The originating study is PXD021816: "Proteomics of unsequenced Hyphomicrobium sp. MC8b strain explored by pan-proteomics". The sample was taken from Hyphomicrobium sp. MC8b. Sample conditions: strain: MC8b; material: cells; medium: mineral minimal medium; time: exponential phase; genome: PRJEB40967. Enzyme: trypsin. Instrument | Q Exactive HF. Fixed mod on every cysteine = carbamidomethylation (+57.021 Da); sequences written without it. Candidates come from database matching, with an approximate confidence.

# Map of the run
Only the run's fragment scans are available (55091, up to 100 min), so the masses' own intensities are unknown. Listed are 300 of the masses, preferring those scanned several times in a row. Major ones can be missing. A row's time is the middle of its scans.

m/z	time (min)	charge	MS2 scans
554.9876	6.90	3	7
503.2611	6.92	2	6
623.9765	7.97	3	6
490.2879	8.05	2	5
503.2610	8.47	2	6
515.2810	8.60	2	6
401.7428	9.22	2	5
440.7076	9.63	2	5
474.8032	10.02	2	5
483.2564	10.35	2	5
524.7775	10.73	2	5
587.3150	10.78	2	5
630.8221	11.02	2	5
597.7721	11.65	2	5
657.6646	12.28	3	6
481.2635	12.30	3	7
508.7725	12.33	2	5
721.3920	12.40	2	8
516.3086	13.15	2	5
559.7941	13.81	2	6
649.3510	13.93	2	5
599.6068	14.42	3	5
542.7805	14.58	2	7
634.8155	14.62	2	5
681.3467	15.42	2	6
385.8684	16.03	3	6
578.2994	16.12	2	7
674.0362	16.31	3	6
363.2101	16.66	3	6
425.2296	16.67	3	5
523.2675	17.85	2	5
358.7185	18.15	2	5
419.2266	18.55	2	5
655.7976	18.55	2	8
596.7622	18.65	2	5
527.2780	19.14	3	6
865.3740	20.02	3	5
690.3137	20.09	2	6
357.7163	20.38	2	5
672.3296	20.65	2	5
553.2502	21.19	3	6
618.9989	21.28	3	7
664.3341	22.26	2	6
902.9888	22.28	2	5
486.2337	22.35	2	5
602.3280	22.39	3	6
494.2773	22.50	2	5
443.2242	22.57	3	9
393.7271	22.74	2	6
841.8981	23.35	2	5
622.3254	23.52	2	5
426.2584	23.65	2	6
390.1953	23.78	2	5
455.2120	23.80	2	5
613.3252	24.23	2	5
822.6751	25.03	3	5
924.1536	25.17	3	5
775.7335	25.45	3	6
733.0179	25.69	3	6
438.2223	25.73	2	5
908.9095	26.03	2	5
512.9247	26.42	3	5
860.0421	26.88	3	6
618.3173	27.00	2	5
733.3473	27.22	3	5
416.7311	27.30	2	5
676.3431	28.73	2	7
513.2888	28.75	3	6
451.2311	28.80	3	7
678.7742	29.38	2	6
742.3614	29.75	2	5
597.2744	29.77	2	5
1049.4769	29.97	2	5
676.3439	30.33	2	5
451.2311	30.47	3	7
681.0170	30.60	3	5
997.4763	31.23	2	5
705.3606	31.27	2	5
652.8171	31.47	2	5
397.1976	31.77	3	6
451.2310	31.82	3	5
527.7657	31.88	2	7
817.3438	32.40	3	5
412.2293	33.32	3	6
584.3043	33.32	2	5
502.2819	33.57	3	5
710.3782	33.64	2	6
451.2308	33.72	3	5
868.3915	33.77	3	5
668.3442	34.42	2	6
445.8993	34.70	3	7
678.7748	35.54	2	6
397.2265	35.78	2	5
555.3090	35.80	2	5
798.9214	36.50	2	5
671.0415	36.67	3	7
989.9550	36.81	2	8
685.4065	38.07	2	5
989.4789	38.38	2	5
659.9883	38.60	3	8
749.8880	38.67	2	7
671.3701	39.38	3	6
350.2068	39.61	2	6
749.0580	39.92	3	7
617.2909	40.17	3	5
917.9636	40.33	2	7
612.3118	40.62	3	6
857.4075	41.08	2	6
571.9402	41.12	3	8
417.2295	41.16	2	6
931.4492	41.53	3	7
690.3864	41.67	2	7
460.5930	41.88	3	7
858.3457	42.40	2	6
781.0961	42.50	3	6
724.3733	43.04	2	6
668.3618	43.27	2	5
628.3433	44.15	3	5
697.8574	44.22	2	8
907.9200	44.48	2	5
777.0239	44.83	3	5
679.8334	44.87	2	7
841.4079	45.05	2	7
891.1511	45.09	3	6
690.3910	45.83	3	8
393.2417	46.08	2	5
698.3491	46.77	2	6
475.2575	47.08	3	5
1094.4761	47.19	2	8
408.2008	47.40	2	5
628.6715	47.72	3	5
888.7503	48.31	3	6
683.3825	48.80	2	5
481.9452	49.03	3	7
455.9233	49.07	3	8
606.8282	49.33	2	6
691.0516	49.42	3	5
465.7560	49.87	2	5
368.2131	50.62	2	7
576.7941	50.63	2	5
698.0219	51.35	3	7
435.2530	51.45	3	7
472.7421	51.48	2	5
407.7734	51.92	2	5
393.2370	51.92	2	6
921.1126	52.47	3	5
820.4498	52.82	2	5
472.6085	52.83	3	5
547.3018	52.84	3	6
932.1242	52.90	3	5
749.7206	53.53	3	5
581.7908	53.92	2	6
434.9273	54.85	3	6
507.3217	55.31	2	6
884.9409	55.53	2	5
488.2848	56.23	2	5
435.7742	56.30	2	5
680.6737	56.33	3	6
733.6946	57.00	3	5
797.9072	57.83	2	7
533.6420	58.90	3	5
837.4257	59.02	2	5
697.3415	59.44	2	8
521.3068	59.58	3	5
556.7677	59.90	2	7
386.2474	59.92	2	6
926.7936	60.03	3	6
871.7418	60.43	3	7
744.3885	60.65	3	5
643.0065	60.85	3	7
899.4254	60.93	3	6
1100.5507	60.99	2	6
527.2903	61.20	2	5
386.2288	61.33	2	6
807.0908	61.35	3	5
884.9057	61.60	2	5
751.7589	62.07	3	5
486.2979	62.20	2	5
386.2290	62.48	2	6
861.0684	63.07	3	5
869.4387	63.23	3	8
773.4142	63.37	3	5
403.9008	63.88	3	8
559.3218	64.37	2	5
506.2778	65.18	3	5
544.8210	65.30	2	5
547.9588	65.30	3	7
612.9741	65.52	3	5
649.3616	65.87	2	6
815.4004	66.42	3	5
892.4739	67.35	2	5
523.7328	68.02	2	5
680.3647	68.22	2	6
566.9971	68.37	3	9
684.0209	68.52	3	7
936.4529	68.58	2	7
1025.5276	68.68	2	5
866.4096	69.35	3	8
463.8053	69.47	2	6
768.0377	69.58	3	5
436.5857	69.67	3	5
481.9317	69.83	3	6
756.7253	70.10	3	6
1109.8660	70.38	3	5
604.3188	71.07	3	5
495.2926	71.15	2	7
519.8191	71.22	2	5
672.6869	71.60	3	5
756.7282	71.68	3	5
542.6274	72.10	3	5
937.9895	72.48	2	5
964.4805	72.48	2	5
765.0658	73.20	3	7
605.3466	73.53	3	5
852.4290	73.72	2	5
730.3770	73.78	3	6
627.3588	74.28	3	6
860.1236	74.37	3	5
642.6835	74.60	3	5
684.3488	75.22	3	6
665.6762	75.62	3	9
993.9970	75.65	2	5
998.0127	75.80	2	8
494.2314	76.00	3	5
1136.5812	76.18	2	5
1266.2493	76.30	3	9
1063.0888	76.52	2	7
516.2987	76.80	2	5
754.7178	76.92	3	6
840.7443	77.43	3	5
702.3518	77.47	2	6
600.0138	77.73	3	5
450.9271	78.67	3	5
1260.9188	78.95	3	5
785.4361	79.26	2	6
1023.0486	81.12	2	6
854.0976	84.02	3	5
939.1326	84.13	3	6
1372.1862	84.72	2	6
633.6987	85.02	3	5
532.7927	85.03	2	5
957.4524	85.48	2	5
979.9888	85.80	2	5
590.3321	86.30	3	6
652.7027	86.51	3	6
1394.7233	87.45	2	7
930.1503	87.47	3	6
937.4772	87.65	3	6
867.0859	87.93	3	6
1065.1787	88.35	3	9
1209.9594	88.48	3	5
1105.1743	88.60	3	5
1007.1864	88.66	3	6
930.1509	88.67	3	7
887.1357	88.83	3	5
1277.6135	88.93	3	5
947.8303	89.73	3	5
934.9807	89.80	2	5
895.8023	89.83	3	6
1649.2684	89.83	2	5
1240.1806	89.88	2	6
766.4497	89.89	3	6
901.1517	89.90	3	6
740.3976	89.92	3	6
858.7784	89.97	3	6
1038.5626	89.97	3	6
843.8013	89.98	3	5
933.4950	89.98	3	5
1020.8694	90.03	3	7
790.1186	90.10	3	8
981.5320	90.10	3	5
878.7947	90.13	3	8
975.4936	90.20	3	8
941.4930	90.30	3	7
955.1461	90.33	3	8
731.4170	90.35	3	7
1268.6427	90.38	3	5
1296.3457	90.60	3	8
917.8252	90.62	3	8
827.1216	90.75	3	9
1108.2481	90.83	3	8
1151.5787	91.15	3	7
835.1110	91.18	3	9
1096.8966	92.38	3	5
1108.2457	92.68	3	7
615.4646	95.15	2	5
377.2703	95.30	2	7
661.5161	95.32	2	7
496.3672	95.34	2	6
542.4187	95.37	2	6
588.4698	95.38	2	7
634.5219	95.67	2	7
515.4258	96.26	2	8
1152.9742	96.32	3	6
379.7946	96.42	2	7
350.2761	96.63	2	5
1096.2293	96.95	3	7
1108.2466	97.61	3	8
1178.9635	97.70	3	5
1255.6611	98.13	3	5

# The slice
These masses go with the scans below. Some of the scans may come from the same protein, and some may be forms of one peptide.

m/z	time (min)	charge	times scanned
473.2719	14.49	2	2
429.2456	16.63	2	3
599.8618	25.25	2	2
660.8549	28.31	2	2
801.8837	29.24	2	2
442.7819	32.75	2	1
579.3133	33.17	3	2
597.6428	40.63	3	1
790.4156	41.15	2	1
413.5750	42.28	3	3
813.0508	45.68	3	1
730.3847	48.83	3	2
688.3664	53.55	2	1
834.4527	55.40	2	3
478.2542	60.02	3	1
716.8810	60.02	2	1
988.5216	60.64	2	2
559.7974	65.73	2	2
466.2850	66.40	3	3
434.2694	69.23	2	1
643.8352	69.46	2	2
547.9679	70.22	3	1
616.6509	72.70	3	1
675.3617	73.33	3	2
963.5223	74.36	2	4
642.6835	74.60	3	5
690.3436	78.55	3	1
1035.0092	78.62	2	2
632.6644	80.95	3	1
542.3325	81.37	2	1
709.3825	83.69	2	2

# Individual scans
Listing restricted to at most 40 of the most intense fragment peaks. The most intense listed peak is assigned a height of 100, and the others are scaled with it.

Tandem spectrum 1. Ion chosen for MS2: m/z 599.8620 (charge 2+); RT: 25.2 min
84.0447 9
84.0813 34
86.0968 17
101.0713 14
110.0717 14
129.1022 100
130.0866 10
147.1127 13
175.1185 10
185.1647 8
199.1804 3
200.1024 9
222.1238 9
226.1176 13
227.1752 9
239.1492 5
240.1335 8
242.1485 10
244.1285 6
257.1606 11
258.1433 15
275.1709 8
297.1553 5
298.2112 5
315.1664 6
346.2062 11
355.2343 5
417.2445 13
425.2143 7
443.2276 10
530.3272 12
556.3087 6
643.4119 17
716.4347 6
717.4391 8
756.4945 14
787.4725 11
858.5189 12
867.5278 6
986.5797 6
Fragment ions:
ion	m/z
y1 +K	147.11
y2 +Q	275.17
y3 +A	346.21
y4 +A	417.24
y5 +L	530.33
y6 +L	643.41
y7 +I	756.49
b3 +ADK	315.17
b4 +Q	443.23
b5 +I	556.31
y1-H2O	129.10
y1-NH3	130.09
y2-H2O	257.16
y2-NH3	258.14
y8-NH3	867.53
b3-H2O	297.16
b4-H2O	425.21
LLA internal	298.21
QIL internal	355.23
Imm-Q-NH3	84.04
Imm-K-NH3	84.08
Imm-L/I	86.10
Imm-Q	101.07
Peptide: ADKQILLAAQK (99%)
Source protein: Lon protease (lon, N0BBD3, Hyphomicrobium denitrificans)

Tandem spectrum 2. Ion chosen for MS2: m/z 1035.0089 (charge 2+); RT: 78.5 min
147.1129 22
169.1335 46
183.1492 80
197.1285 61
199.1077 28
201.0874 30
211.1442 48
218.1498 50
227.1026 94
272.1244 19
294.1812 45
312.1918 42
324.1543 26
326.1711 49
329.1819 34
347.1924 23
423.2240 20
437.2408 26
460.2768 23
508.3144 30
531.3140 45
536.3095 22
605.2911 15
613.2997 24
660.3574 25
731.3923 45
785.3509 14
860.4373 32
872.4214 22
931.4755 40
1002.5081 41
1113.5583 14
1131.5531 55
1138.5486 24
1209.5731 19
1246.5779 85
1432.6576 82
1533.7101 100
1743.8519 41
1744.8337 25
Fragment ions:
ion	m/z
y1 +K	147.11
y2 +A	218.15
y3 +E	347.19
y4 +L	460.28
y5 +A	531.31
y6 +E	660.36
y7 +A	731.39
y8 +E	860.44
y9 +A	931.48
y10 +A	1002.51
y11 +E	1131.55
y12 +D	1246.58
y13 +W	1432.66
y14 +T	1533.71
y16 +PI	1743.85
y16++	872.42
b2 +VP	197.13
b3 +E	326.17
b4 +P	423.22
b5 +I	536.31
b10	1138.55
b11 +A	1209.57
y3-H2O	329.18
a2	169.13
a5	508.31
PI-CO internal	183.15
PE-CO internal	199.11
EA internal	201.09
PI internal	211.14
PE internal	227.10
EAA internal	272.12
PIT-H2O internal	294.18
PIT internal	312.19
PEP internal	324.15
PEPI internal	437.24
PITWD internal	613.30
Peptide: VPEPITWDEAAEAEALEAK (99%)
Source protein: a variant or close relative of Lon protease (lon, N0BBD3, Hyphomicrobium denitrificans)

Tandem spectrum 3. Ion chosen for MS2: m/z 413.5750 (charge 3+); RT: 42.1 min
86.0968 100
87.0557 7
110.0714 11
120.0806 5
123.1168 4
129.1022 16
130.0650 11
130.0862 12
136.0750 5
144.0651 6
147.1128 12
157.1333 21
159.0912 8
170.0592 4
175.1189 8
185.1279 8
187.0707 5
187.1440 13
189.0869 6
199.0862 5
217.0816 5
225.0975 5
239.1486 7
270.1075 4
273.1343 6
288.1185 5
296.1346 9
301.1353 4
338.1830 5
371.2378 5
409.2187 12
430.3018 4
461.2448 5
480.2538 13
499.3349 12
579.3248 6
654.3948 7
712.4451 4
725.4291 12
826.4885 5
Fragment ions:
ion	m/z
y1 +K	147.11
y4 +LAV	430.30
y6 +SH	654.39
y7 +A	725.43
b2 +LA	185.13
y1-H2O	129.10
y1-NH3	130.09
a2	157.13
AD internal	187.07
DT-CO internal	189.09
DT internal	217.08
SH internal	225.10
ADT-H2O internal	270.11
ADT internal	288.12
ASH internal	296.13
SHL internal	338.18
IASH internal	409.22
Imm-L/I	86.10
Imm-H	110.07
Peptide: LADTIASHLAVK (90%)
Source protein: Lon protease (lon, N0BBD3, Hyphomicrobium denitrificans)

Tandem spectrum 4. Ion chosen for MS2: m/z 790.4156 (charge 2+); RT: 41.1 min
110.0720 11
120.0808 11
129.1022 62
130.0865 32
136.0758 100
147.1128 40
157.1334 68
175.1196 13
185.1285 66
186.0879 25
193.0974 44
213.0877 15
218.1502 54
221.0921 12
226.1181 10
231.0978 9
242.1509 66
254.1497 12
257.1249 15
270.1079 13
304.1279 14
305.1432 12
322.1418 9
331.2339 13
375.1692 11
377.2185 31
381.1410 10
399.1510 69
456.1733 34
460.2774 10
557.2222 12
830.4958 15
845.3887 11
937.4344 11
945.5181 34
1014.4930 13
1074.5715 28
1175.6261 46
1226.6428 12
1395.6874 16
Fragment ions:
ion	m/z
y1 +K	147.11
y2 +A	218.15
y3 +I	331.23
y4 +E	460.28
y7 +EKL	830.50
y8 +D	945.52
y9 +E	1074.57
y10 +T	1175.63
y12 +GY	1395.69
b2 +LA	185.13
b3 +G	242.15
y1-H2O	129.10
y1-NH3	130.09
a2	157.13
GY-CO internal	193.10
TE-H2O internal	213.09
GY internal	221.09
TE internal	231.10
GYT-H2O internal	304.13
GYT internal	322.14
Imm-Y	136.08
Peptide: LAGYTEDEKLEIAK (99%)
Source protein: Lon protease (lon, N0BBD3, Hyphomicrobium denitrificans)

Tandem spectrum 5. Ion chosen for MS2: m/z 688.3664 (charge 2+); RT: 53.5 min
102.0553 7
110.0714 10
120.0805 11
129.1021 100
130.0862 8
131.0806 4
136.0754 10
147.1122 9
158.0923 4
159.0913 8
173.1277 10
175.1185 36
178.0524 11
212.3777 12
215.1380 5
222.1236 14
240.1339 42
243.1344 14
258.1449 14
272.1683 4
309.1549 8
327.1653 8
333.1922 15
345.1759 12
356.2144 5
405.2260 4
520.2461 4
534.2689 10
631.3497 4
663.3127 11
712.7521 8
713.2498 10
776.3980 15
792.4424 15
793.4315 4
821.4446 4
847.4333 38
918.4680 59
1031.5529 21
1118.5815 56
Fragment ions:
ion	m/z
y1 +R	175.12
y3 +VM	405.23
y4 +E	534.27
y5 +E	663.31
y6 +L	776.40
y7 +A	847.43
y8 +A	918.47
y9 +I	1031.55
y10 +S	1118.58
b2 +EK	258.14
b3 +S	345.18
y1-NH3	158.09
b2-H2O	240.13
b3-H2O	327.17
a1	102.06
LE-CO internal	215.14
LE internal	243.13
Peptide: EKSIAALEEVMR (99%)
Source protein: Lon protease (lon, N0BBD3, Hyphomicrobium denitrificans)

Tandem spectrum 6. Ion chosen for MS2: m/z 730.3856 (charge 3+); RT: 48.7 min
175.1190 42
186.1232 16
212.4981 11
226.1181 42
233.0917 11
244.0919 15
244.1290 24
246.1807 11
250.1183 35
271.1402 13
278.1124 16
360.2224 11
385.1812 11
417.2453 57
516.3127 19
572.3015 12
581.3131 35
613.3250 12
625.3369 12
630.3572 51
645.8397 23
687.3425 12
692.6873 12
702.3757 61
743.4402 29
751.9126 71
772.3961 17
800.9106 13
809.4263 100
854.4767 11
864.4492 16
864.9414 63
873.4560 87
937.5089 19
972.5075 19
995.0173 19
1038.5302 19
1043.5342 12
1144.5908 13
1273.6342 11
Fragment ions:
ion	m/z
y1 +R	175.12
y3 +LE	417.25
y10++	581.31
y11++ +E	645.84
y13++ +VL	751.91
y14++ +D	809.43
y15++ +Q	873.46
y16++ +K	937.51
y16+++	625.34
y17++ +D	995.02
y18++ +S	1038.53
y18+++	692.69
b5	572.30
y6-NH3	772.40
y8-NH3	972.51
y9-NH3	1043.53
y10-NH3	1144.59
y11-NH3	1273.63
y14-NH3++	800.91
y15-H2O++	864.45
y15-NH3++	864.94
QD internal	244.09
DK internal	244.13
Peptide: ISDKQDVLETASISERLER (99%)
Source protein: Lon protease (lon, N0BBD3, Hyphomicrobium denitrificans)

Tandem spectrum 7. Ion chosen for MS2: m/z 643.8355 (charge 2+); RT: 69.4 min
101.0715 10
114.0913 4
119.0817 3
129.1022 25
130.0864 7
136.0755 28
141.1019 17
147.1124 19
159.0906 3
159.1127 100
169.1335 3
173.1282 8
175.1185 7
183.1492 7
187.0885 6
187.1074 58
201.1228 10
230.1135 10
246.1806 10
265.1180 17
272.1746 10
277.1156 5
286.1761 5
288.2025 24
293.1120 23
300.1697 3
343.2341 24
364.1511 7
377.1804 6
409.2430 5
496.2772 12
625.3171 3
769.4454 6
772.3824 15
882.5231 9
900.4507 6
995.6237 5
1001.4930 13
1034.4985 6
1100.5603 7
Fragment ions:
ion	m/z
y1 +K	147.11
y2 +V	246.18
y3 +Y	409.24
y4 +S	496.28
y5 +E	625.32
y6 +F	772.38
y7 +Q	900.45
y8 +T	1001.49
y9 +V	1100.56
b2 +SV	187.11
b3 +V	286.18
y1-H2O	129.10
y1-NH3	130.09
a2	159.11
VT-CO internal	173.13
VT internal	201.12
TQ internal	230.11
FE internal	277.12
FES internal	364.15
TQF internal	377.18
Imm-Q	101.07
Imm-Y	136.08
Peptide: SVVTQFESYVK (99%)
Source protein: Lon protease (lon, N0BBD3, Hyphomicrobium denitrificans)

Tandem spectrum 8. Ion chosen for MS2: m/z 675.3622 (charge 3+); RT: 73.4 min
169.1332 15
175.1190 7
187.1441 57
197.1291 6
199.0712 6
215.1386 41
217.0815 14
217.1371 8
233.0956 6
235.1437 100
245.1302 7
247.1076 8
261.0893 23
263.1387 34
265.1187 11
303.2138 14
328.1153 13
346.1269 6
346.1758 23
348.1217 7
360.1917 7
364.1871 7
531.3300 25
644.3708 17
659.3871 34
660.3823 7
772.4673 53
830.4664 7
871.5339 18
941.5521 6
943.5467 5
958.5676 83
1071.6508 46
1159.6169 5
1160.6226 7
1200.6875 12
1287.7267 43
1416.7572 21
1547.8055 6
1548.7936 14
Fragment ions:
ion	m/z
y2 +RK	303.21
y4 +VE	531.33
y5 +Q	659.39
y6 +L	772.47
y7 +V	871.53
y8 +S	958.57
y9 +I	1071.65
y10 +E	1200.69
y11 +S	1287.73
y11++	644.37
y12 +E	1416.76
y13 +M	1547.81
b2 +VY	263.14
b3 +T	364.19
y8-NH3	941.55
b2-H2O	245.13
b3-H2O	346.18
a2	235.14
TL-CO internal	187.14
TL-H2O internal	197.13
ES-H2O internal	199.07
TL internal	215.14
ES internal	217.08
ME-CO internal	233.10
YT-H2O internal	247.11
ME internal	261.09
YT internal	265.12
ESE-H2O internal	328.12
ESE internal	346.13
MES internal	348.12
Peptide: VYTLMESEISVLQVERK (99%)
Source protein: Lon protease (lon, N0BBD3, Hyphomicrobium denitrificans)

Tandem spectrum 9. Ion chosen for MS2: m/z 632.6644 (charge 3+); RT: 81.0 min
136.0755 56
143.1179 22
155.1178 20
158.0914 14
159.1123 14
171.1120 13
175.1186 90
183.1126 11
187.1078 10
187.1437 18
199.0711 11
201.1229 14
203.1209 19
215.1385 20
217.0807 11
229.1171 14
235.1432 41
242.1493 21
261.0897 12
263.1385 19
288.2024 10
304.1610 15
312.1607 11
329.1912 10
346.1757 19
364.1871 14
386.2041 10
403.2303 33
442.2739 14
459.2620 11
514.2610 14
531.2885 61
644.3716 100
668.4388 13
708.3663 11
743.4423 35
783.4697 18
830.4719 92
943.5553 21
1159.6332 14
Against scan 8, this peptide measures about 128.09 Da lighter. Shared peaks include that scan's b2 and b3. Moved by the same mass: scan 8's y2 to 175.12 (y1 here), y4 to 403.23 (y3 here), y5 to 531.29 (y4 here), y6 to 644.37 (y5 here), y7 to 743.44 (y6 here).
Fragment ions:
ion	m/z
y1 +R	175.12
y2 +E	304.16
y3 +V	403.23
y4 +Q	531.29
y5 +L	644.37
y6 +V	743.44
y7 +S	830.47
y8 +I	943.56
y10 +SE	1159.63
b2 +VY	263.14
b3 +T	364.19
y1-NH3	158.09
y3-NH3	386.20
y4-NH3	514.26
b3-H2O	346.18
b4-H2O	459.26
a2	235.14
SV-CO internal	159.11
IS-H2O internal	183.11
SV internal	187.11
TL-CO internal	187.14
ES-H2O internal	199.07
IS internal	201.12
TL internal	215.14
ES internal	217.08
VE internal	229.12
LQ internal	242.15
ME internal	261.09
Imm-Y	136.08
Peptide: VYTLMESEISVLQVER (99%)
Source protein: Lon protease (lon, N0BBD3, Hyphomicrobium denitrificans)

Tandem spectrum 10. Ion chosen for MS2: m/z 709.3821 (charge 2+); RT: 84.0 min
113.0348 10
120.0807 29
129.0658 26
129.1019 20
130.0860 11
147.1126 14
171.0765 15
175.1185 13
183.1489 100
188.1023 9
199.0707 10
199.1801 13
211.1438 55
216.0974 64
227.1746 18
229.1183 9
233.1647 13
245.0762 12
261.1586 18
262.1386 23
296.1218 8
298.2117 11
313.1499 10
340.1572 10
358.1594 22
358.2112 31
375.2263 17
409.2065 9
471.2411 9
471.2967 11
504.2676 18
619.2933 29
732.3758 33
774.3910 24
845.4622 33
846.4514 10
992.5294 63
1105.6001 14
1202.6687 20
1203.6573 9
Fragment ions:
ion	m/z
y1 +K	147.11
y2 +D	262.14
y3 +I	375.23
y4 +E	504.27
y5 +D	619.29
y6 +L	732.38
y7 +L	845.46
y8 +F	992.53
y10 +PL	1202.67
b2 +TN	216.10
b3 +P	313.15
y1-H2O	129.10
y1-NH3	130.09
b2-NH3	199.07
b3-NH3	296.12
b4-NH3	409.21
a2	188.10
PL-CO internal	183.15
LL-CO internal	199.18
PL internal	211.14
LL internal	227.17
LD internal	229.12
LF-CO internal	233.16
DE internal	245.08
LF internal	261.16
LDE internal	358.16
PLF internal	358.21
LLDE internal	471.24
PLFL internal	471.30
Imm-F	120.08
Peptide: TNPLFLLDEIDK (99%)
Source protein: Lon protease (lon, N0BBD3, Hyphomicrobium denitrificans)

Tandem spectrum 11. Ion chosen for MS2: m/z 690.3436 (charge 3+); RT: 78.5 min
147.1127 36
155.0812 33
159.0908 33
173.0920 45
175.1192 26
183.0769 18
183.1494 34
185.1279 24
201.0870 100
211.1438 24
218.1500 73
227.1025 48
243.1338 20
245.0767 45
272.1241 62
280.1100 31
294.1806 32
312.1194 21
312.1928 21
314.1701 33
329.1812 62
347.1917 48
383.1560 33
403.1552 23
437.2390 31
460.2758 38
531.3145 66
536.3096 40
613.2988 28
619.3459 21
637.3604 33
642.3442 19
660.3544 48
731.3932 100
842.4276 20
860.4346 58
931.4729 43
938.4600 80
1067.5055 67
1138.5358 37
The same neutral mass as scan 2, in a different charge state and at about the same time. Recurring here: scan 2's y2, y3, y4, y5, y6, y7, y8 and y9.
Fragment ions:
ion	m/z
y1 +K	147.11
y2 +A	218.15
y3 +E	347.19
y4 +L	460.28
y5 +A	531.31
y6 +E	660.35
y7 +A	731.39
y8 +E	860.43
y9 +A	931.47
b5	536.31
b6 +T	637.36
b8 +WD	938.46
b9 +E	1067.51
b10 +A	1138.54
y3-H2O	329.18
y6-H2O	642.34
y8-H2O	842.43
b6-H2O	619.35
EA-CO internal	173.09
EA-H2O internal	183.08
PI-CO internal	183.15
AL internal	185.13
EA internal	201.09
PI internal	211.14
PE internal	227.10
LE internal	243.13
DE internal	245.08
EAA internal	272.12
PIT-H2O internal	294.18
PIT internal	312.19
EAL internal	314.17
PEPI internal	437.24
PITWD internal	613.30
Imm-W	159.09
Peptide: VPEPITWDEAAEAEALEAK (98%)
Source protein: a variant or close relative of Lon protease (lon, N0BBD3, Hyphomicrobium denitrificans)

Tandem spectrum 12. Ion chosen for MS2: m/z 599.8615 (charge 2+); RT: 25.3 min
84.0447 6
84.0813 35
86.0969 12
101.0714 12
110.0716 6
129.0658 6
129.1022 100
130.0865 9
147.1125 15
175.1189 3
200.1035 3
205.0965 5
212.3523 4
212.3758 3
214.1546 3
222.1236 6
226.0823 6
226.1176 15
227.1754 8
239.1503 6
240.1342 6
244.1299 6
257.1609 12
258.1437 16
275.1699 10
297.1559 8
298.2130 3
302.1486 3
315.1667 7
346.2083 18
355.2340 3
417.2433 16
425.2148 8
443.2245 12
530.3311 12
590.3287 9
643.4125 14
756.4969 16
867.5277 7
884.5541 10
The same precursor as scan 1 and at about the same time. Recurring here: that scan's b4, y1, y2, y3, y4, y5, y6 and y7.
Fragment ions:
ion	m/z
y1 +K	147.11
y2 +Q	275.17
y3 +A	346.21
y4 +A	417.24
y5 +L	530.33
y6 +L	643.41
y7 +I	756.50
y8 +Q	884.55
b3 +ADK	315.17
b4 +Q	443.22
y1-H2O	129.10
y1-NH3	130.09
y2-H2O	257.16
y2-NH3	258.14
y8-NH3	867.53
b3-H2O	297.16
b4-H2O	425.21
AQ internal	200.10
IL internal	227.18
DK internal	244.13
LLA internal	298.21
QIL internal	355.23
Imm-Q-NH3	84.04
Imm-K-NH3	84.08
Imm-L/I	86.10
Imm-Q	101.07
Peptide: ADKQILLAAQK (99%)
Source protein: Lon protease (lon, N0BBD3, Hyphomicrobium denitrificans)

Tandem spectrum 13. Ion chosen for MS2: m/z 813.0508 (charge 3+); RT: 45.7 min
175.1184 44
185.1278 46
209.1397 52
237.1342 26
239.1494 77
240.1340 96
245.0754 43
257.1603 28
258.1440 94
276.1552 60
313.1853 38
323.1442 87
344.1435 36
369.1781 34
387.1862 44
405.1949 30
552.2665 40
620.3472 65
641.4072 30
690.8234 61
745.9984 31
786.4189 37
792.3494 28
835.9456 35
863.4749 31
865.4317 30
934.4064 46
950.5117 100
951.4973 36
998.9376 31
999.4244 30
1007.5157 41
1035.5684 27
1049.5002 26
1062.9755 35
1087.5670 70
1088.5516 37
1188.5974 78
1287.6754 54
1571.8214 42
Fragment ions:
ion	m/z
y2 +EK	276.16
y3 +E	405.19
y4 +F	552.27
y7 +IAE	865.43
y11++	690.82
y16++	934.41
y17++ +E	998.94
y18++ +K	1062.98
b2 +AI	185.13
b3 +Q	313.19
y2-H2O	258.14
y3-H2O	387.19
DDI internal	344.14
Peptide: AIQKELGDSDERDDIAEFEEK (90%)
Source protein: a variant or close relative of Lon protease (lon, N0BBD3, Hyphomicrobium denitrificans)

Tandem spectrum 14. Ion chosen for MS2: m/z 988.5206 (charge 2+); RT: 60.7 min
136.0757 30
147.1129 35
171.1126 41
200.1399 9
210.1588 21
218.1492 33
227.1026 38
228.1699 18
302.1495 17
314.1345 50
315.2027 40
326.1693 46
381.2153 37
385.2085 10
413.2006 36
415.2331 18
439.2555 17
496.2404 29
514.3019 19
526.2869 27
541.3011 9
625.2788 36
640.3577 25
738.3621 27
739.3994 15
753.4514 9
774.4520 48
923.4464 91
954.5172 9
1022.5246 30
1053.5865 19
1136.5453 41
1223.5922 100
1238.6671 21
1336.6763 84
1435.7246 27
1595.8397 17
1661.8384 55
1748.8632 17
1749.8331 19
Fragment ions:
ion	m/z
y1 +K	147.11
y2 +A	218.15
y3 +Y	381.22
y4 +D	496.24
y5 +E	625.28
y6 +I	738.36
y8 +GQ	923.45
y9 +V	1022.52
y10 +N	1136.55
y11 +S	1223.59
y12 +L	1336.68
y13 +V	1435.72
y15 +PE	1661.84
y16 +S	1748.86
b2 +KV	228.17
b3 +S	315.20
b5 +PE	541.30
b6 +V	640.36
b7 +L	753.45
b9 +SN	954.52
b10 +V	1053.59
b12 +GQ	1238.67
b15 +IED	1595.84
y2-H2O	200.14
b2-H2O	210.16
PE internal	227.10
SPE internal	314.13
PEV internal	326.17
VSPE internal	413.20
PEVL internal	439.26
PEVLS internal	526.29
Imm-Y	136.08
Peptide: KVSPEVLSNVGQIEDYAK (99%)
Source protein: Lon protease (lon, N0BBD3, Hyphomicrobium denitrificans)

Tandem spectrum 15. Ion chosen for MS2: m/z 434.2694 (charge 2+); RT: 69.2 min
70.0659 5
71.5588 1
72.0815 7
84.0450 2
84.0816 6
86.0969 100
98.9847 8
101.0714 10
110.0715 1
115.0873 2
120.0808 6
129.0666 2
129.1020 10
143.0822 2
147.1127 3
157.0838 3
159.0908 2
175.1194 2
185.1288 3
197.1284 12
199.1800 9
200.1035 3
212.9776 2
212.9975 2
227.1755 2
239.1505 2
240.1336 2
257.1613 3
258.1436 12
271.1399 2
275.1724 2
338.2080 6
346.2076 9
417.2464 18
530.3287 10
Against scan 12, the neutral mass is about 331.18 Da lighter. Recurring here: scan 12's y1, y2, y3, y4 and y5.
Fragment ions:
ion	m/z
y1 +K	147.11
y2 +Q	275.17
y3 +A	346.21
y4 +A	417.25
y5 +L	530.33
b3 +[Gln->pyro-Glu]-QIL	338.21
y1-H2O	129.10
y2-H2O	257.16
y2-NH3	258.14
a1	84.05
a2	197.13
AA-CO internal	115.09
AA internal	143.08
LA internal	185.13
IL-CO internal	199.18
AQ internal	200.10
IL internal	227.18
AAQ internal	271.14
Imm-K-NH3	84.08
Imm-L/I	86.10
Imm-Q	101.07
Peptide: [Gln->pyro-Glu]-QILLAAQK (99%)
Source protein: Lon protease (lon, N0BBD3, Hyphomicrobium denitrificans)

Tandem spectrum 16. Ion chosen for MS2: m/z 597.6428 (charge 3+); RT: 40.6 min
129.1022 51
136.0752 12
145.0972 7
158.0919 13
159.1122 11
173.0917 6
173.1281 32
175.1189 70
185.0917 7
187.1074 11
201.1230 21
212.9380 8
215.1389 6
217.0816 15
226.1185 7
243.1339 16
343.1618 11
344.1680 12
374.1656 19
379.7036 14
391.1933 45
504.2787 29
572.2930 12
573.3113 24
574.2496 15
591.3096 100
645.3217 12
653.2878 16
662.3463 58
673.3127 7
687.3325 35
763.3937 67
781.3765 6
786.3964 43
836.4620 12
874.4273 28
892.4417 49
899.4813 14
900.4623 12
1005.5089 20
Fragment ions:
ion	m/z
y1 +R	175.12
y3 +SE	391.19
y4 +I	504.28
y5 +S	591.31
y6 +A	662.35
y7 +T	763.39
y8 +E	892.44
y9 +L	1005.51
b2 +IS	201.12
b6	687.33
b6++	344.17
b7 +V	786.40
b8 +L	899.48
y1-NH3	158.09
y3-NH3	374.17
y6-NH3	645.32
y8-H2O	874.43
a2	173.13
TA-CO internal	145.10
TA internal	173.09
LE-CO internal	215.14
SE internal	217.08
LE internal	243.13
QDV internal	343.16
Peptide: ISDKQDVLETASISER (99%)
Source protein: Lon protease (lon, N0BBD3, Hyphomicrobium denitrificans)

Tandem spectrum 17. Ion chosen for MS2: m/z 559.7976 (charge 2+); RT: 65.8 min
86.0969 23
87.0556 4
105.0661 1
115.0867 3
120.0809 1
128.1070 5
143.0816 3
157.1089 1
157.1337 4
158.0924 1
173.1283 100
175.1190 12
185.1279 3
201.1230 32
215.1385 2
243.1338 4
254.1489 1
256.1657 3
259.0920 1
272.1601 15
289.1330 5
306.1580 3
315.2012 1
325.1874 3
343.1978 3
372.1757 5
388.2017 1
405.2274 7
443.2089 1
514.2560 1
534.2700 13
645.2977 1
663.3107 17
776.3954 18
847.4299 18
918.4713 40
Compared with scan 5, this peptide measures about 257.14 Da lighter. Shared peaks include that scan's y1, y3, y4, y5, y6, y7 and y8.
Fragment ions:
ion	m/z
y1 +R	175.12
y2 +M	306.16
y3 +V	405.23
y4 +E	534.27
y5 +E	663.31
y6 +L	776.40
y7 +A	847.43
y8 +A	918.47
b2 +SI	201.12
b3 +A	272.16
b4 +A	343.20
y1-H2O	157.11
y1-NH3	158.09
y2-NH3	289.13
y3-NH3	388.20
y5-H2O	645.30
b3-H2O	254.15
b4-H2O	325.19
a2	173.13
a4	315.20
AA-CO internal	115.09
AA internal	143.08
IA-CO internal	157.13
IA internal	185.13
LE-CO internal	215.14
LE internal	243.13
IAA internal	256.17
EE internal	259.09
LEE internal	372.18
Imm-L/I	86.10
Peptide: SIAALEEVMR (99%)
Source protein: Lon protease (lon, N0BBD3, Hyphomicrobium denitrificans)

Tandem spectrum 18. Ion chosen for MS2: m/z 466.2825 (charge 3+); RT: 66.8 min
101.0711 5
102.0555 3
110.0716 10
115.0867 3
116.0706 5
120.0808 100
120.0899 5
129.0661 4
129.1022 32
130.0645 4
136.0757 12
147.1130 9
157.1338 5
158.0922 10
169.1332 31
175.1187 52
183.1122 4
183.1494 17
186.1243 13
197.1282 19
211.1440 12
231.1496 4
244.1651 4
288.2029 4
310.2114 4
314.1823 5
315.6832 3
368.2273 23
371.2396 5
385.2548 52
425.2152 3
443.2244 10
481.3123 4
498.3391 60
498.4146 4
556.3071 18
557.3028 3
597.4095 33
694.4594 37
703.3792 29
Fragment ions:
ion	m/z
y1 +R	175.12
y2 +L	288.20
y3 +P	385.25
y4 +L	498.34
y5 +V	597.41
y6 +P	694.46
b2 +AG	129.07
b4 +GK	314.18
b5 +E	443.22
b6 +L	556.31
b7 +F	703.38
y3-NH3	368.23
y4-NH3	481.31
b5-H2O	425.22
a2	101.07
a3	158.09
PV-CO internal	169.13
LP-CO internal	183.15
GK internal	186.12
PV internal	197.13
LP internal	211.14
PVL internal	310.21
Imm-E	102.06
Imm-F	120.08
Peptide: AGGKELFPVLPLR (99%)
Source protein: a variant or close relative of Lon protease (lon, N0BBD3, Hyphomicrobium denitrificans)

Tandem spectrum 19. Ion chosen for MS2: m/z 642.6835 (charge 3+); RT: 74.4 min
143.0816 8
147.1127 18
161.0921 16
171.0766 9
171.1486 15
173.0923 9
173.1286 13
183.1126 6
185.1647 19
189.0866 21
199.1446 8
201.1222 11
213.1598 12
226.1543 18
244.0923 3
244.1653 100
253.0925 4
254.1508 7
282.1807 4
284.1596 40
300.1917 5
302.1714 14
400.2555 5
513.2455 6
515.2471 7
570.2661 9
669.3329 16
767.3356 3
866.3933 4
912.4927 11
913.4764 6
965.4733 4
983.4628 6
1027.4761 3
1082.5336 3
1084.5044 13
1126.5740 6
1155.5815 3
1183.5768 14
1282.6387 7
Fragment ions:
ion	m/z
y1 +K	147.11
y2 +P	244.17
y4 +GV	400.26
y8	912.49
b2 +TS	189.09
b3 +I	302.17
y2-H2O	226.15
b2-H2O	171.08
b3-H2O	284.16
a2	161.09
VV-CO internal	171.15
TA internal	173.09
SI-CO internal	173.13
SI-H2O internal	183.11
IV-CO internal	185.16
VV internal	199.14
SI internal	201.12
IV internal	213.16
EN internal	244.09
HD internal	253.09
GVP internal	254.15
SIV-H2O internal	282.18
SIV internal	300.19
HDFL internal	513.25
Peptide: TSIVVTAENVHDFLGVPK (90%)
Source protein: a variant or close relative of Lon protease (lon, N0BBD3, Hyphomicrobium denitrificans)

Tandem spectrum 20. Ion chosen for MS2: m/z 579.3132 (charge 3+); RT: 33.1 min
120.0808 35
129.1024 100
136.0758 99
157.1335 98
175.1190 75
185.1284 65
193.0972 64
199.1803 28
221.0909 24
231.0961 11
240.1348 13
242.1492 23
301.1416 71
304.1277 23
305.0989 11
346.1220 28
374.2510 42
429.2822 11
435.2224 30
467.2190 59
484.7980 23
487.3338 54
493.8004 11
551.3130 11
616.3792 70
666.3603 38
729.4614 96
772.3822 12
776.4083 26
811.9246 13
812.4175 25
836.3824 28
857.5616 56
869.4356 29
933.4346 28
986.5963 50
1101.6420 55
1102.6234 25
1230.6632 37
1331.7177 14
Against scan 4, this peptide measures about 156.10 Da heavier. Recurring here: that scan's b2 and b3. Shifted by that mass: scan 4's y2 to 374.25 (y3 here), y3 to 487.33 (y4 here), y4 to 616.38 (y5 here), y7 to 986.60 (y8 here), y8 to 1101.64 (y9 here).
Fragment ions:
ion	m/z
y1 +R	175.12
y3 +AK	374.25
y4 +I	487.33
y5 +E	616.38
y6 +L	729.46
y7 +K	857.56
y7++	429.28
y8 +E	986.60
y8++	493.80
y9 +D	1101.64
y9++	551.31
y10 +E	1230.66
y11 +T	1331.72
y11++	666.36
y13++ +GY	776.41
y14++ +A	811.92
b2 +LA	185.13
b3 +G	242.15
y8-H2O++	484.80
a2	157.13
GY-CO internal	193.10
GY internal	221.09
TE internal	231.10
TED internal	346.12
Imm-Y	136.08
Peptide: LAGYTEDEKLEIAKR (99%)
Source protein: Lon protease (lon, N0BBD3, Hyphomicrobium denitrificans)

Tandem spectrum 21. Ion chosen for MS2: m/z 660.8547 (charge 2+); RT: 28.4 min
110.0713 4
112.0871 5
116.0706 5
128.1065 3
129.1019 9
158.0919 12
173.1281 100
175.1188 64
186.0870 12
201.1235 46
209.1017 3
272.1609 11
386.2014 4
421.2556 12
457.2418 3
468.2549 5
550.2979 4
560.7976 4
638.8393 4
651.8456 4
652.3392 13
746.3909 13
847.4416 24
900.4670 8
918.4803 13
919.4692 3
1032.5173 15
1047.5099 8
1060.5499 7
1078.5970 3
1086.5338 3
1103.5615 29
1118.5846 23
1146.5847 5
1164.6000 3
Fragment ions:
ion	m/z
y1 +R	175.12
y3 +FV	421.26
y4 +E	550.30
y8++	468.25
y10++ +AN	560.80
b2 +SI	201.12
b3 +A	272.16
b4 +N	386.20
b5 +A	457.24
b9	900.47
b10 +F	1047.51
b11 +V	1146.58
y1-NH3	158.09
y6-NH3	746.39
y7-NH3	847.44
y8-NH3	918.48
y9-NH3	1032.52
y10-NH3	1103.56
a2	173.13
precursor-H2O++	651.85
precursor-NH3++	652.34
AN internal	186.09
Imm-R-NH3	112.09
Peptide: SIANATGREFVR (99%)
Source protein: Lon protease (lon, N0BBD3, Hyphomicrobium denitrificans)

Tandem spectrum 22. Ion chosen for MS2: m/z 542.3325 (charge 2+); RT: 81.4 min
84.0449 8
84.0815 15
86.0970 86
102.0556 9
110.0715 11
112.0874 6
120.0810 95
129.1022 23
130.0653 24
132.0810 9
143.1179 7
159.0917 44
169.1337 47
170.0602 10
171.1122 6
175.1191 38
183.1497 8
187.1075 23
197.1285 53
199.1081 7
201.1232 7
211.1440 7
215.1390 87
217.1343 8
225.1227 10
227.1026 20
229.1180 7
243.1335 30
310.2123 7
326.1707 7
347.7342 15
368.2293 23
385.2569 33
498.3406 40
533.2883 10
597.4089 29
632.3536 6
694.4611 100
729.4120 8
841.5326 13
Relative to scan 18, this peptide measures about 313.18 Da lighter. The peaks in common include that scan's y1, y3, y4, y5 and y6. Shifted by that mass: scan 18's b6 to 243.13 (b2 here).
Fragment ions:
ion	m/z
y1 +R	175.12
y3 +PL	385.26
y4 +L	498.34
y5 +V	597.41
y6 +P	694.46
y6++	347.73
y7 +F	841.53
b2 +EL	243.13
y3-NH3	368.23
b2-H2O	225.12
a1	102.06
a2	215.14
PV-CO internal	169.13
LP-CO internal	183.15
PV internal	197.13
LP internal	211.14
PVL internal	310.21
Imm-E-H2O	84.04
Imm-L/I	86.10
Imm-R-NH3	112.09
Imm-F	120.08
Peptide: ELFPVLPLR (99%)
Source protein: Lon protease (lon, N0BBD3, Hyphomicrobium denitrificans)

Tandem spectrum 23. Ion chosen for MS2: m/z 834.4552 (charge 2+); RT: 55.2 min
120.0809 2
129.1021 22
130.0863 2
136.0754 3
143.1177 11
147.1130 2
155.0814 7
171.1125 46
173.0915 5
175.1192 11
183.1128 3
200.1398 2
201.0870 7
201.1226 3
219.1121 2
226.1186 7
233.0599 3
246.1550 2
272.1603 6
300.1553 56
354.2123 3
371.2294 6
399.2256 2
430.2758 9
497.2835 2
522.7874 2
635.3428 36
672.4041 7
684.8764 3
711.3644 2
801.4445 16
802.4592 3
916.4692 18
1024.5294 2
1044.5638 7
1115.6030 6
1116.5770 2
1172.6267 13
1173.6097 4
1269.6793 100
Fragment ions:
ion	m/z
y1 +R	175.12
y2 +A	246.16
y4 +AL	430.28
y6 +LE	672.40
y7 +E	801.44
y8 +D	916.47
y9 +K	1044.56
y9++	522.79
y10 +A	1115.60
y11 +G	1172.63
y12 +P	1269.68
y12++	635.34
y13++ +V	684.88
b2 +VA	171.11
b3 +E	300.16
b4 +V	399.23
a2	143.12
a3	272.16
a4	371.23
PG internal	155.08
AE-CO internal	173.09
AK internal	200.14
AE internal	201.09
PGA internal	226.12
PGAK internal	354.21
Peptide: VAEVPGAKDELEALAR (99%)
Source protein: Lon protease (lon, N0BBD3, Hyphomicrobium denitrificans)

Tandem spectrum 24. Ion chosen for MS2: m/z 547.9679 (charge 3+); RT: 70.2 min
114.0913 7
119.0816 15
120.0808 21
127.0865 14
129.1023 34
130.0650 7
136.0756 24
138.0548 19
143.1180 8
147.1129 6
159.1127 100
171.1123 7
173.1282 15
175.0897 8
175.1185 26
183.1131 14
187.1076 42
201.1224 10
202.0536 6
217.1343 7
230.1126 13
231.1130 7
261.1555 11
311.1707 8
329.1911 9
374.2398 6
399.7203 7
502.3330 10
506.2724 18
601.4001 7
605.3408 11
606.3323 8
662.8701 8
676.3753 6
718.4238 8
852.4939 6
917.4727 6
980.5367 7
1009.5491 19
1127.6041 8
Relative to scan 7, the neutral mass is about 355.23 Da heavier. The peaks in common include that scan's b2 and y1. Shifted by that mass: scan 7's y2 to 601.40 (y5 here), y5 to 980.54 (y8 here), y6 to 1127.60 (y9 here).
Fragment ions:
ion	m/z
y1 +K	147.11
y2 +N	261.16
y3 +L	374.24
y4 +K	502.33
y5 +V	601.40
y8 +ESY	980.54
y9 +F	1127.60
b2 +SV	187.11
y1-H2O	129.10
a2	159.11
VT-CO internal	173.13
VT-H2O internal	183.11
VT internal	201.12
TQ internal	230.11
Imm-F	120.08
Imm-Y	136.08
Peptide: SVVTQFESYVKLNK (98%)
Source protein: Lon protease (lon, N0BBD3, Hyphomicrobium denitrificans)

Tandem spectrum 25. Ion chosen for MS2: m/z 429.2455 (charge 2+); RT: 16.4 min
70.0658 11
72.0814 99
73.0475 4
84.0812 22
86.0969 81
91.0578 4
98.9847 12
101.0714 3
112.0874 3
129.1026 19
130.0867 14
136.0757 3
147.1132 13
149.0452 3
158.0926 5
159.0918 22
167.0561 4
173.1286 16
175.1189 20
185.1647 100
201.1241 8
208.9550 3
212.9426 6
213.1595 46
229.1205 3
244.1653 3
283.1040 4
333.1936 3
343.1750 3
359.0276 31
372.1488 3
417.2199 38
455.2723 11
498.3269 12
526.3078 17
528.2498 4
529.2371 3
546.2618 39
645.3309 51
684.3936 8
Fragment ions:
ion	m/z
y1 +R	175.12
y4 +GNA	417.22
y5 +E	546.26
y6 +V	645.33
b2 +VL	213.16
y1-NH3	158.09
y3-NH3	343.18
y5-H2O	528.25
y5-NH3	529.24
a2	185.16
EGNA internal	372.15
Imm-V	72.08
Imm-L/I	86.10
Imm-R-NH3	112.09
Peptide: VLVEGNAR (95%)
Source protein: a variant or close relative of Lon protease (lon, N0BBD3, Hyphomicrobium denitrificans)

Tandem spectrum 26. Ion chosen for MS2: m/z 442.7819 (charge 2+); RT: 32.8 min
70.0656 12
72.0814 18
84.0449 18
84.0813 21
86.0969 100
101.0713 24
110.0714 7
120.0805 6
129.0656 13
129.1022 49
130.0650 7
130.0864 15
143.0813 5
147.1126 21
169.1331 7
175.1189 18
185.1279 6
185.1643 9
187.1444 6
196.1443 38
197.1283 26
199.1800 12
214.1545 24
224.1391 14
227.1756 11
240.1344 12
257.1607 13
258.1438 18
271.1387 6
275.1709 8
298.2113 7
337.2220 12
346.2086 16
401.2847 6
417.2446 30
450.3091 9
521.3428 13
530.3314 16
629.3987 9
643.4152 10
Relative to scan 15, this peptide measures about 17.02 Da heavier. Recurring here: that scan's y1, y2, y3, y4 and y5.
Fragment ions:
ion	m/z
y1 +K	147.11
y2 +Q	275.17
y3 +A	346.21
y4 +A	417.24
y5 +L	530.33
y6 +L	643.42
y1-H2O	129.10
y1-NH3	130.09
y2-H2O	257.16
y2-NH3	258.14
b2-H2O	224.14
b3-H2O	337.22
b4-H2O	450.31
b5-H2O	521.34
a1	101.07
a2	214.15
AA internal	143.08
LA internal	185.13
IL-CO internal	199.18
IL internal	227.18
AAQ internal	271.14
LLA internal	298.21
Imm-Q-NH3	84.04
Imm-K-NH3	84.08
Imm-L/I	86.10
Peptide: QILLAAQK (99%)
Source protein: Lon protease (lon, N0BBD3, Hyphomicrobium denitrificans)

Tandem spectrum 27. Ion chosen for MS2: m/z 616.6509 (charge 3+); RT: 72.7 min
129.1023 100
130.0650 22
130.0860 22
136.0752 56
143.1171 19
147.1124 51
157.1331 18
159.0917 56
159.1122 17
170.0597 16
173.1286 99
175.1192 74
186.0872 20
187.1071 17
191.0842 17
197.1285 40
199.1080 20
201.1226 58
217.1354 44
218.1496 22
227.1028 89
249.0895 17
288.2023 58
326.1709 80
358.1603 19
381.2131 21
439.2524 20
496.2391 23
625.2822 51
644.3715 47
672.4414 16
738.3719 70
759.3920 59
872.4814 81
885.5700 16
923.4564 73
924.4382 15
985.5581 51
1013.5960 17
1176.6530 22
Compared with scan 14, the neutral mass is about 128.10 Da lighter. Recurring here: scan 14's y1, y2, y3, y4, y5 and y6. Moved by the same mass: that scan's b3 to 187.11 (b2 here).
Fragment ions:
ion	m/z
y1 +K	147.11
y2 +A	218.15
y3 +Y	381.21
y4 +D	496.24
y5 +E	625.28
y6 +I	738.37
b2 +VS	187.11
y1-H2O	129.10
y1-NH3	130.09
y2-NH3	201.12
a2	159.11
PEV internal	326.17
IED internal	358.16
PEVL internal	439.25
Imm-Y	136.08
Peptide: VSPEVLSNVGQIEDYAK (99%)
Source protein: Lon protease (lon, N0BBD3, Hyphomicrobium denitrificans)

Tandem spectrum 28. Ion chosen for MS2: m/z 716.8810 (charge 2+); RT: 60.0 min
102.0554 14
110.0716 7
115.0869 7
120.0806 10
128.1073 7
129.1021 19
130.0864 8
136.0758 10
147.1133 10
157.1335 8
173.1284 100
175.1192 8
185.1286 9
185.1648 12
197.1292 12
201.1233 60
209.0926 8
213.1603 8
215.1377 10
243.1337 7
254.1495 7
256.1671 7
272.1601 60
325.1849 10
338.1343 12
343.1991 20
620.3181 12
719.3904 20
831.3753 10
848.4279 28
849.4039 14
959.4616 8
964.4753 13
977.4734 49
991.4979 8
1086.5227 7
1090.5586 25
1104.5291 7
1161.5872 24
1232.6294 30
Relative to scan 17, this peptide measures about 314.17 Da heavier. Recurring here: that scan's b2, b3 and b4. Shifted by that mass: scan 17's y2 to 620.32 (y5 here), y3 to 719.39 (y6 here), y4 to 848.43 (y7 here), y5 to 977.47 (y8 here), y6 to 1090.56 (y9 here).
Fragment ions:
ion	m/z
y1 +K	147.11
y5	620.32
y6 +V	719.39
y7 +E	848.43
y8 +E	977.47
y9 +L	1090.56
y10 +A	1161.59
y11 +A	1232.63
b2 +SI	201.12
b3 +A	272.16
b4 +A	343.20
y1-H2O	129.10
y1-NH3	130.09
y8-H2O	959.46
b3-H2O	254.15
b4-H2O	325.18
a2	173.13
IA-CO internal	157.13
IA internal	185.13
LE-CO internal	215.14
LE internal	243.13
IAA internal	256.17
Imm-E	102.06
Peptide: SIAALEEVMRADK (90%)
Source protein: Lon protease (lon, N0BBD3, Hyphomicrobium denitrificans)

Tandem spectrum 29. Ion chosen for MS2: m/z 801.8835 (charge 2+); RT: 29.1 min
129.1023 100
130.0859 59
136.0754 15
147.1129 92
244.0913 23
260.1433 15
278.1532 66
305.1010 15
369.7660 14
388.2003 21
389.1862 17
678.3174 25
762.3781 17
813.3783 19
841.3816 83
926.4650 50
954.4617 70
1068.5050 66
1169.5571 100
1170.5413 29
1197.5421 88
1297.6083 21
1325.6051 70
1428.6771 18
Fragment ions:
ion	m/z
y1 +K	147.11
y2 +M	278.15
y6	762.38
b5	678.32
b6 +Y	841.38
b7 +L	954.46
b8 +N	1068.51
b9 +E	1197.54
b10 +Q	1325.61
y1-H2O	129.10
y1-NH3	130.09
y2-H2O	260.14
y3-H2O	388.20
y3-NH3	389.19
a7	926.47
a9	1169.56
a10	1297.61
NE internal	244.09
Imm-Y	136.08
Peptide: TQREYYLNEQMK (99%)
Source protein: Lon protease (lon, N0BBD3, Hyphomicrobium denitrificans)

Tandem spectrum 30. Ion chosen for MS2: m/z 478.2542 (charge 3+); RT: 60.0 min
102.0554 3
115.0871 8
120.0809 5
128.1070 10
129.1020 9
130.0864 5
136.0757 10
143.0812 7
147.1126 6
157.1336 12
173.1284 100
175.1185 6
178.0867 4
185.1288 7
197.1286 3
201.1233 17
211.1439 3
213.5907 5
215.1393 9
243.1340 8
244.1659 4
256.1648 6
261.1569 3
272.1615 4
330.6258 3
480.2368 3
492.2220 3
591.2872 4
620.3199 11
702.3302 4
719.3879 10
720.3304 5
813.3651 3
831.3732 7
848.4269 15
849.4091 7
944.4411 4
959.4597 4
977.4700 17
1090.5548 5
The same neutral mass as scan 28, in a different charge state and at about the same time. Recurring here: scan 28's b2, b3, y1, y5, y6, y7, y8 and y9.
Fragment ions:
ion	m/z
y1 +K	147.11
y5	620.32
y6 +V	719.39
y7 +E	848.43
y8 +E	977.47
y9 +L	1090.55
b2 +SI	201.12
b3 +A	272.16
y1-H2O	129.10
y1-NH3	130.09
y8-H2O	959.46
y8-H2O++	480.24
a2	173.13
a3	244.17
AA-CO internal	115.09
AA internal	143.08
IA-CO internal	157.13
IA internal	185.13
LE-CO internal	215.14
LE internal	243.13
IAA internal	256.16
Imm-E	102.06
Peptide: SIAALEEVMRADK (99%)
Source protein: Lon protease (lon, N0BBD3, Hyphomicrobium denitrificans)

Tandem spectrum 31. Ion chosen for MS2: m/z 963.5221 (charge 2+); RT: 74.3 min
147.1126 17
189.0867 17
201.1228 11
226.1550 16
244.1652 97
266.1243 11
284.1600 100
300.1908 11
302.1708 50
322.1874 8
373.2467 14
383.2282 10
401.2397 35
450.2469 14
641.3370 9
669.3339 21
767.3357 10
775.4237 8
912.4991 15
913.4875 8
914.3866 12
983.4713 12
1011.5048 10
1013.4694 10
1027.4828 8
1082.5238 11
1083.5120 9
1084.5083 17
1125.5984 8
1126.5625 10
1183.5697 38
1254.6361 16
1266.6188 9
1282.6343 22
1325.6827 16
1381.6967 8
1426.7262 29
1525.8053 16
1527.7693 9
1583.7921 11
Same neutral mass as scan 19, in a different charge state and at about the same time. Recurring here: scan 19's b2, b3, y1, y2 and y8.
Fragment ions:
ion	m/z
y1 +K	147.11
y2 +P	244.17
y7	775.42
y8 +H	912.50
y10 +NV	1125.60
y11 +E	1254.64
y12 +A	1325.68
y13 +T	1426.73
y14 +V	1525.81
b2 +TS	189.09
b3 +I	302.17
b4 +V	401.24
b12	1266.62
b15 +FLG	1583.79
y2-H2O	226.16
b3-H2O	284.16
b4-H2O	383.23
a4	373.25
SI internal	201.12
SIV internal	300.19
Peptide: TSIVVTAENVHDFLGVPK (99%)
Source protein: a variant or close relative of Lon protease (lon, N0BBD3, Hyphomicrobium denitrificans)

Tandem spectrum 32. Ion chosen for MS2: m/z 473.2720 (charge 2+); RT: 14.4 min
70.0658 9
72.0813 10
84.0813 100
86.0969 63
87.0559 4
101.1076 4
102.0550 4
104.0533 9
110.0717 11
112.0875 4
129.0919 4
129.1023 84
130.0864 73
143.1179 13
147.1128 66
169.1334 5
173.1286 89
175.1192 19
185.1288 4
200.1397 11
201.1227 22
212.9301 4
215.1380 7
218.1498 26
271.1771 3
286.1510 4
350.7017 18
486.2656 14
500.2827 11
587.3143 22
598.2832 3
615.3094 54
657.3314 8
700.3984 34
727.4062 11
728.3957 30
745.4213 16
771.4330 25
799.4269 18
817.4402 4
Fragment ions:
ion	m/z
y1 +K	147.11
y2 +A	218.15
y6	745.42
b2 +SL	201.12
b4 +ER	486.27
b5 +E	615.31
b6 +I	728.40
b7 +A	799.43
y1-H2O	129.10
y1-NH3	130.09
y2-H2O	200.14
y6-H2O	727.41
b5-NH3	598.28
a2	173.13
a5	587.31
a6	700.40
a7	771.43
IA internal	185.13
ER internal	286.15
Imm-K-NH3	84.08
Imm-L/I	86.10
Imm-K	101.11
Imm-E	102.06
Imm-R-NH3	112.09
Peptide: SLEREIAK (99%)
Source protein: Lon protease (lon, N0BBD3, Hyphomicrobium denitrificans)

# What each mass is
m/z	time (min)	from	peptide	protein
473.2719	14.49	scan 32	SLEREIAK	lon
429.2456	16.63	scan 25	VLVEGNAR	a variant or close relative of lon
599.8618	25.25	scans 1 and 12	ADKQILLAAQK	lon
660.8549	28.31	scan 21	SIANATGREFVR	lon
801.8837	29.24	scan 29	TQREYYLNEQMK	lon
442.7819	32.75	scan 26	QILLAAQK	lon
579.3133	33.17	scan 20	LAGYTEDEKLEIAKR	lon
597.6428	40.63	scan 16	ISDKQDVLETASISER	lon
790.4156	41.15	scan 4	LAGYTEDEKLEIAK	lon
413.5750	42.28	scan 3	LADTIASHLAVK	lon
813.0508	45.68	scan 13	AIQKELGDSDERDDIAEFEEK	a variant or close relative of lon
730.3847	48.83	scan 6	ISDKQDVLETASISERLER	lon
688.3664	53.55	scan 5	EKSIAALEEVMR	lon
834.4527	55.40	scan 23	VAEVPGAKDELEALAR	lon
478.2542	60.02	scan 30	SIAALEEVMRADK	lon
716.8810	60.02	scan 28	SIAALEEVMRADK	lon
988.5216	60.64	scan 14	KVSPEVLSNVGQIEDYAK	lon
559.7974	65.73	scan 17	SIAALEEVMR	lon
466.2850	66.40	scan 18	AGGKELFPVLPLR	a variant or close relative of lon
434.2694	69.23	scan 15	[Gln->pyro-Glu]-QILLAAQK	lon
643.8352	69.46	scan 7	SVVTQFESYVK	lon
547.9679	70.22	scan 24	SVVTQFESYVKLNK	lon
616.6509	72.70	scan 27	VSPEVLSNVGQIEDYAK	lon
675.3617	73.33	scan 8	VYTLMESEISVLQVERK	lon
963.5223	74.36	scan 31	TSIVVTAENVHDFLGVPK	a variant or close relative of lon
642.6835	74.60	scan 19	TSIVVTAENVHDFLGVPK	a variant or close relative of lon
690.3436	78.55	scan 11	VPEPITWDEAAEAEALEAK	a variant or close relative of lon
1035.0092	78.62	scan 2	VPEPITWDEAAEAEALEAK	a variant or close relative of lon
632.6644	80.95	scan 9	VYTLMESEISVLQVER	lon
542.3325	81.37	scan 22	ELFPVLPLR	lon
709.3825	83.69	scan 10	TNPLFLLDEIDK	lon

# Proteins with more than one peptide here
- Scans 1, 2, 3, 4, 5, 6, 7, 8, 9, 10, 11, 12, 13, 14, 15, 16, 17, 18, 19, 20, 21, 22, 23, 24, 25, 26, 27, 28, 29, 30, 31 and 32: 27 peptides of Lon protease (lon, N0BBD3, Hyphomicrobium denitrificans) or of its close relatives.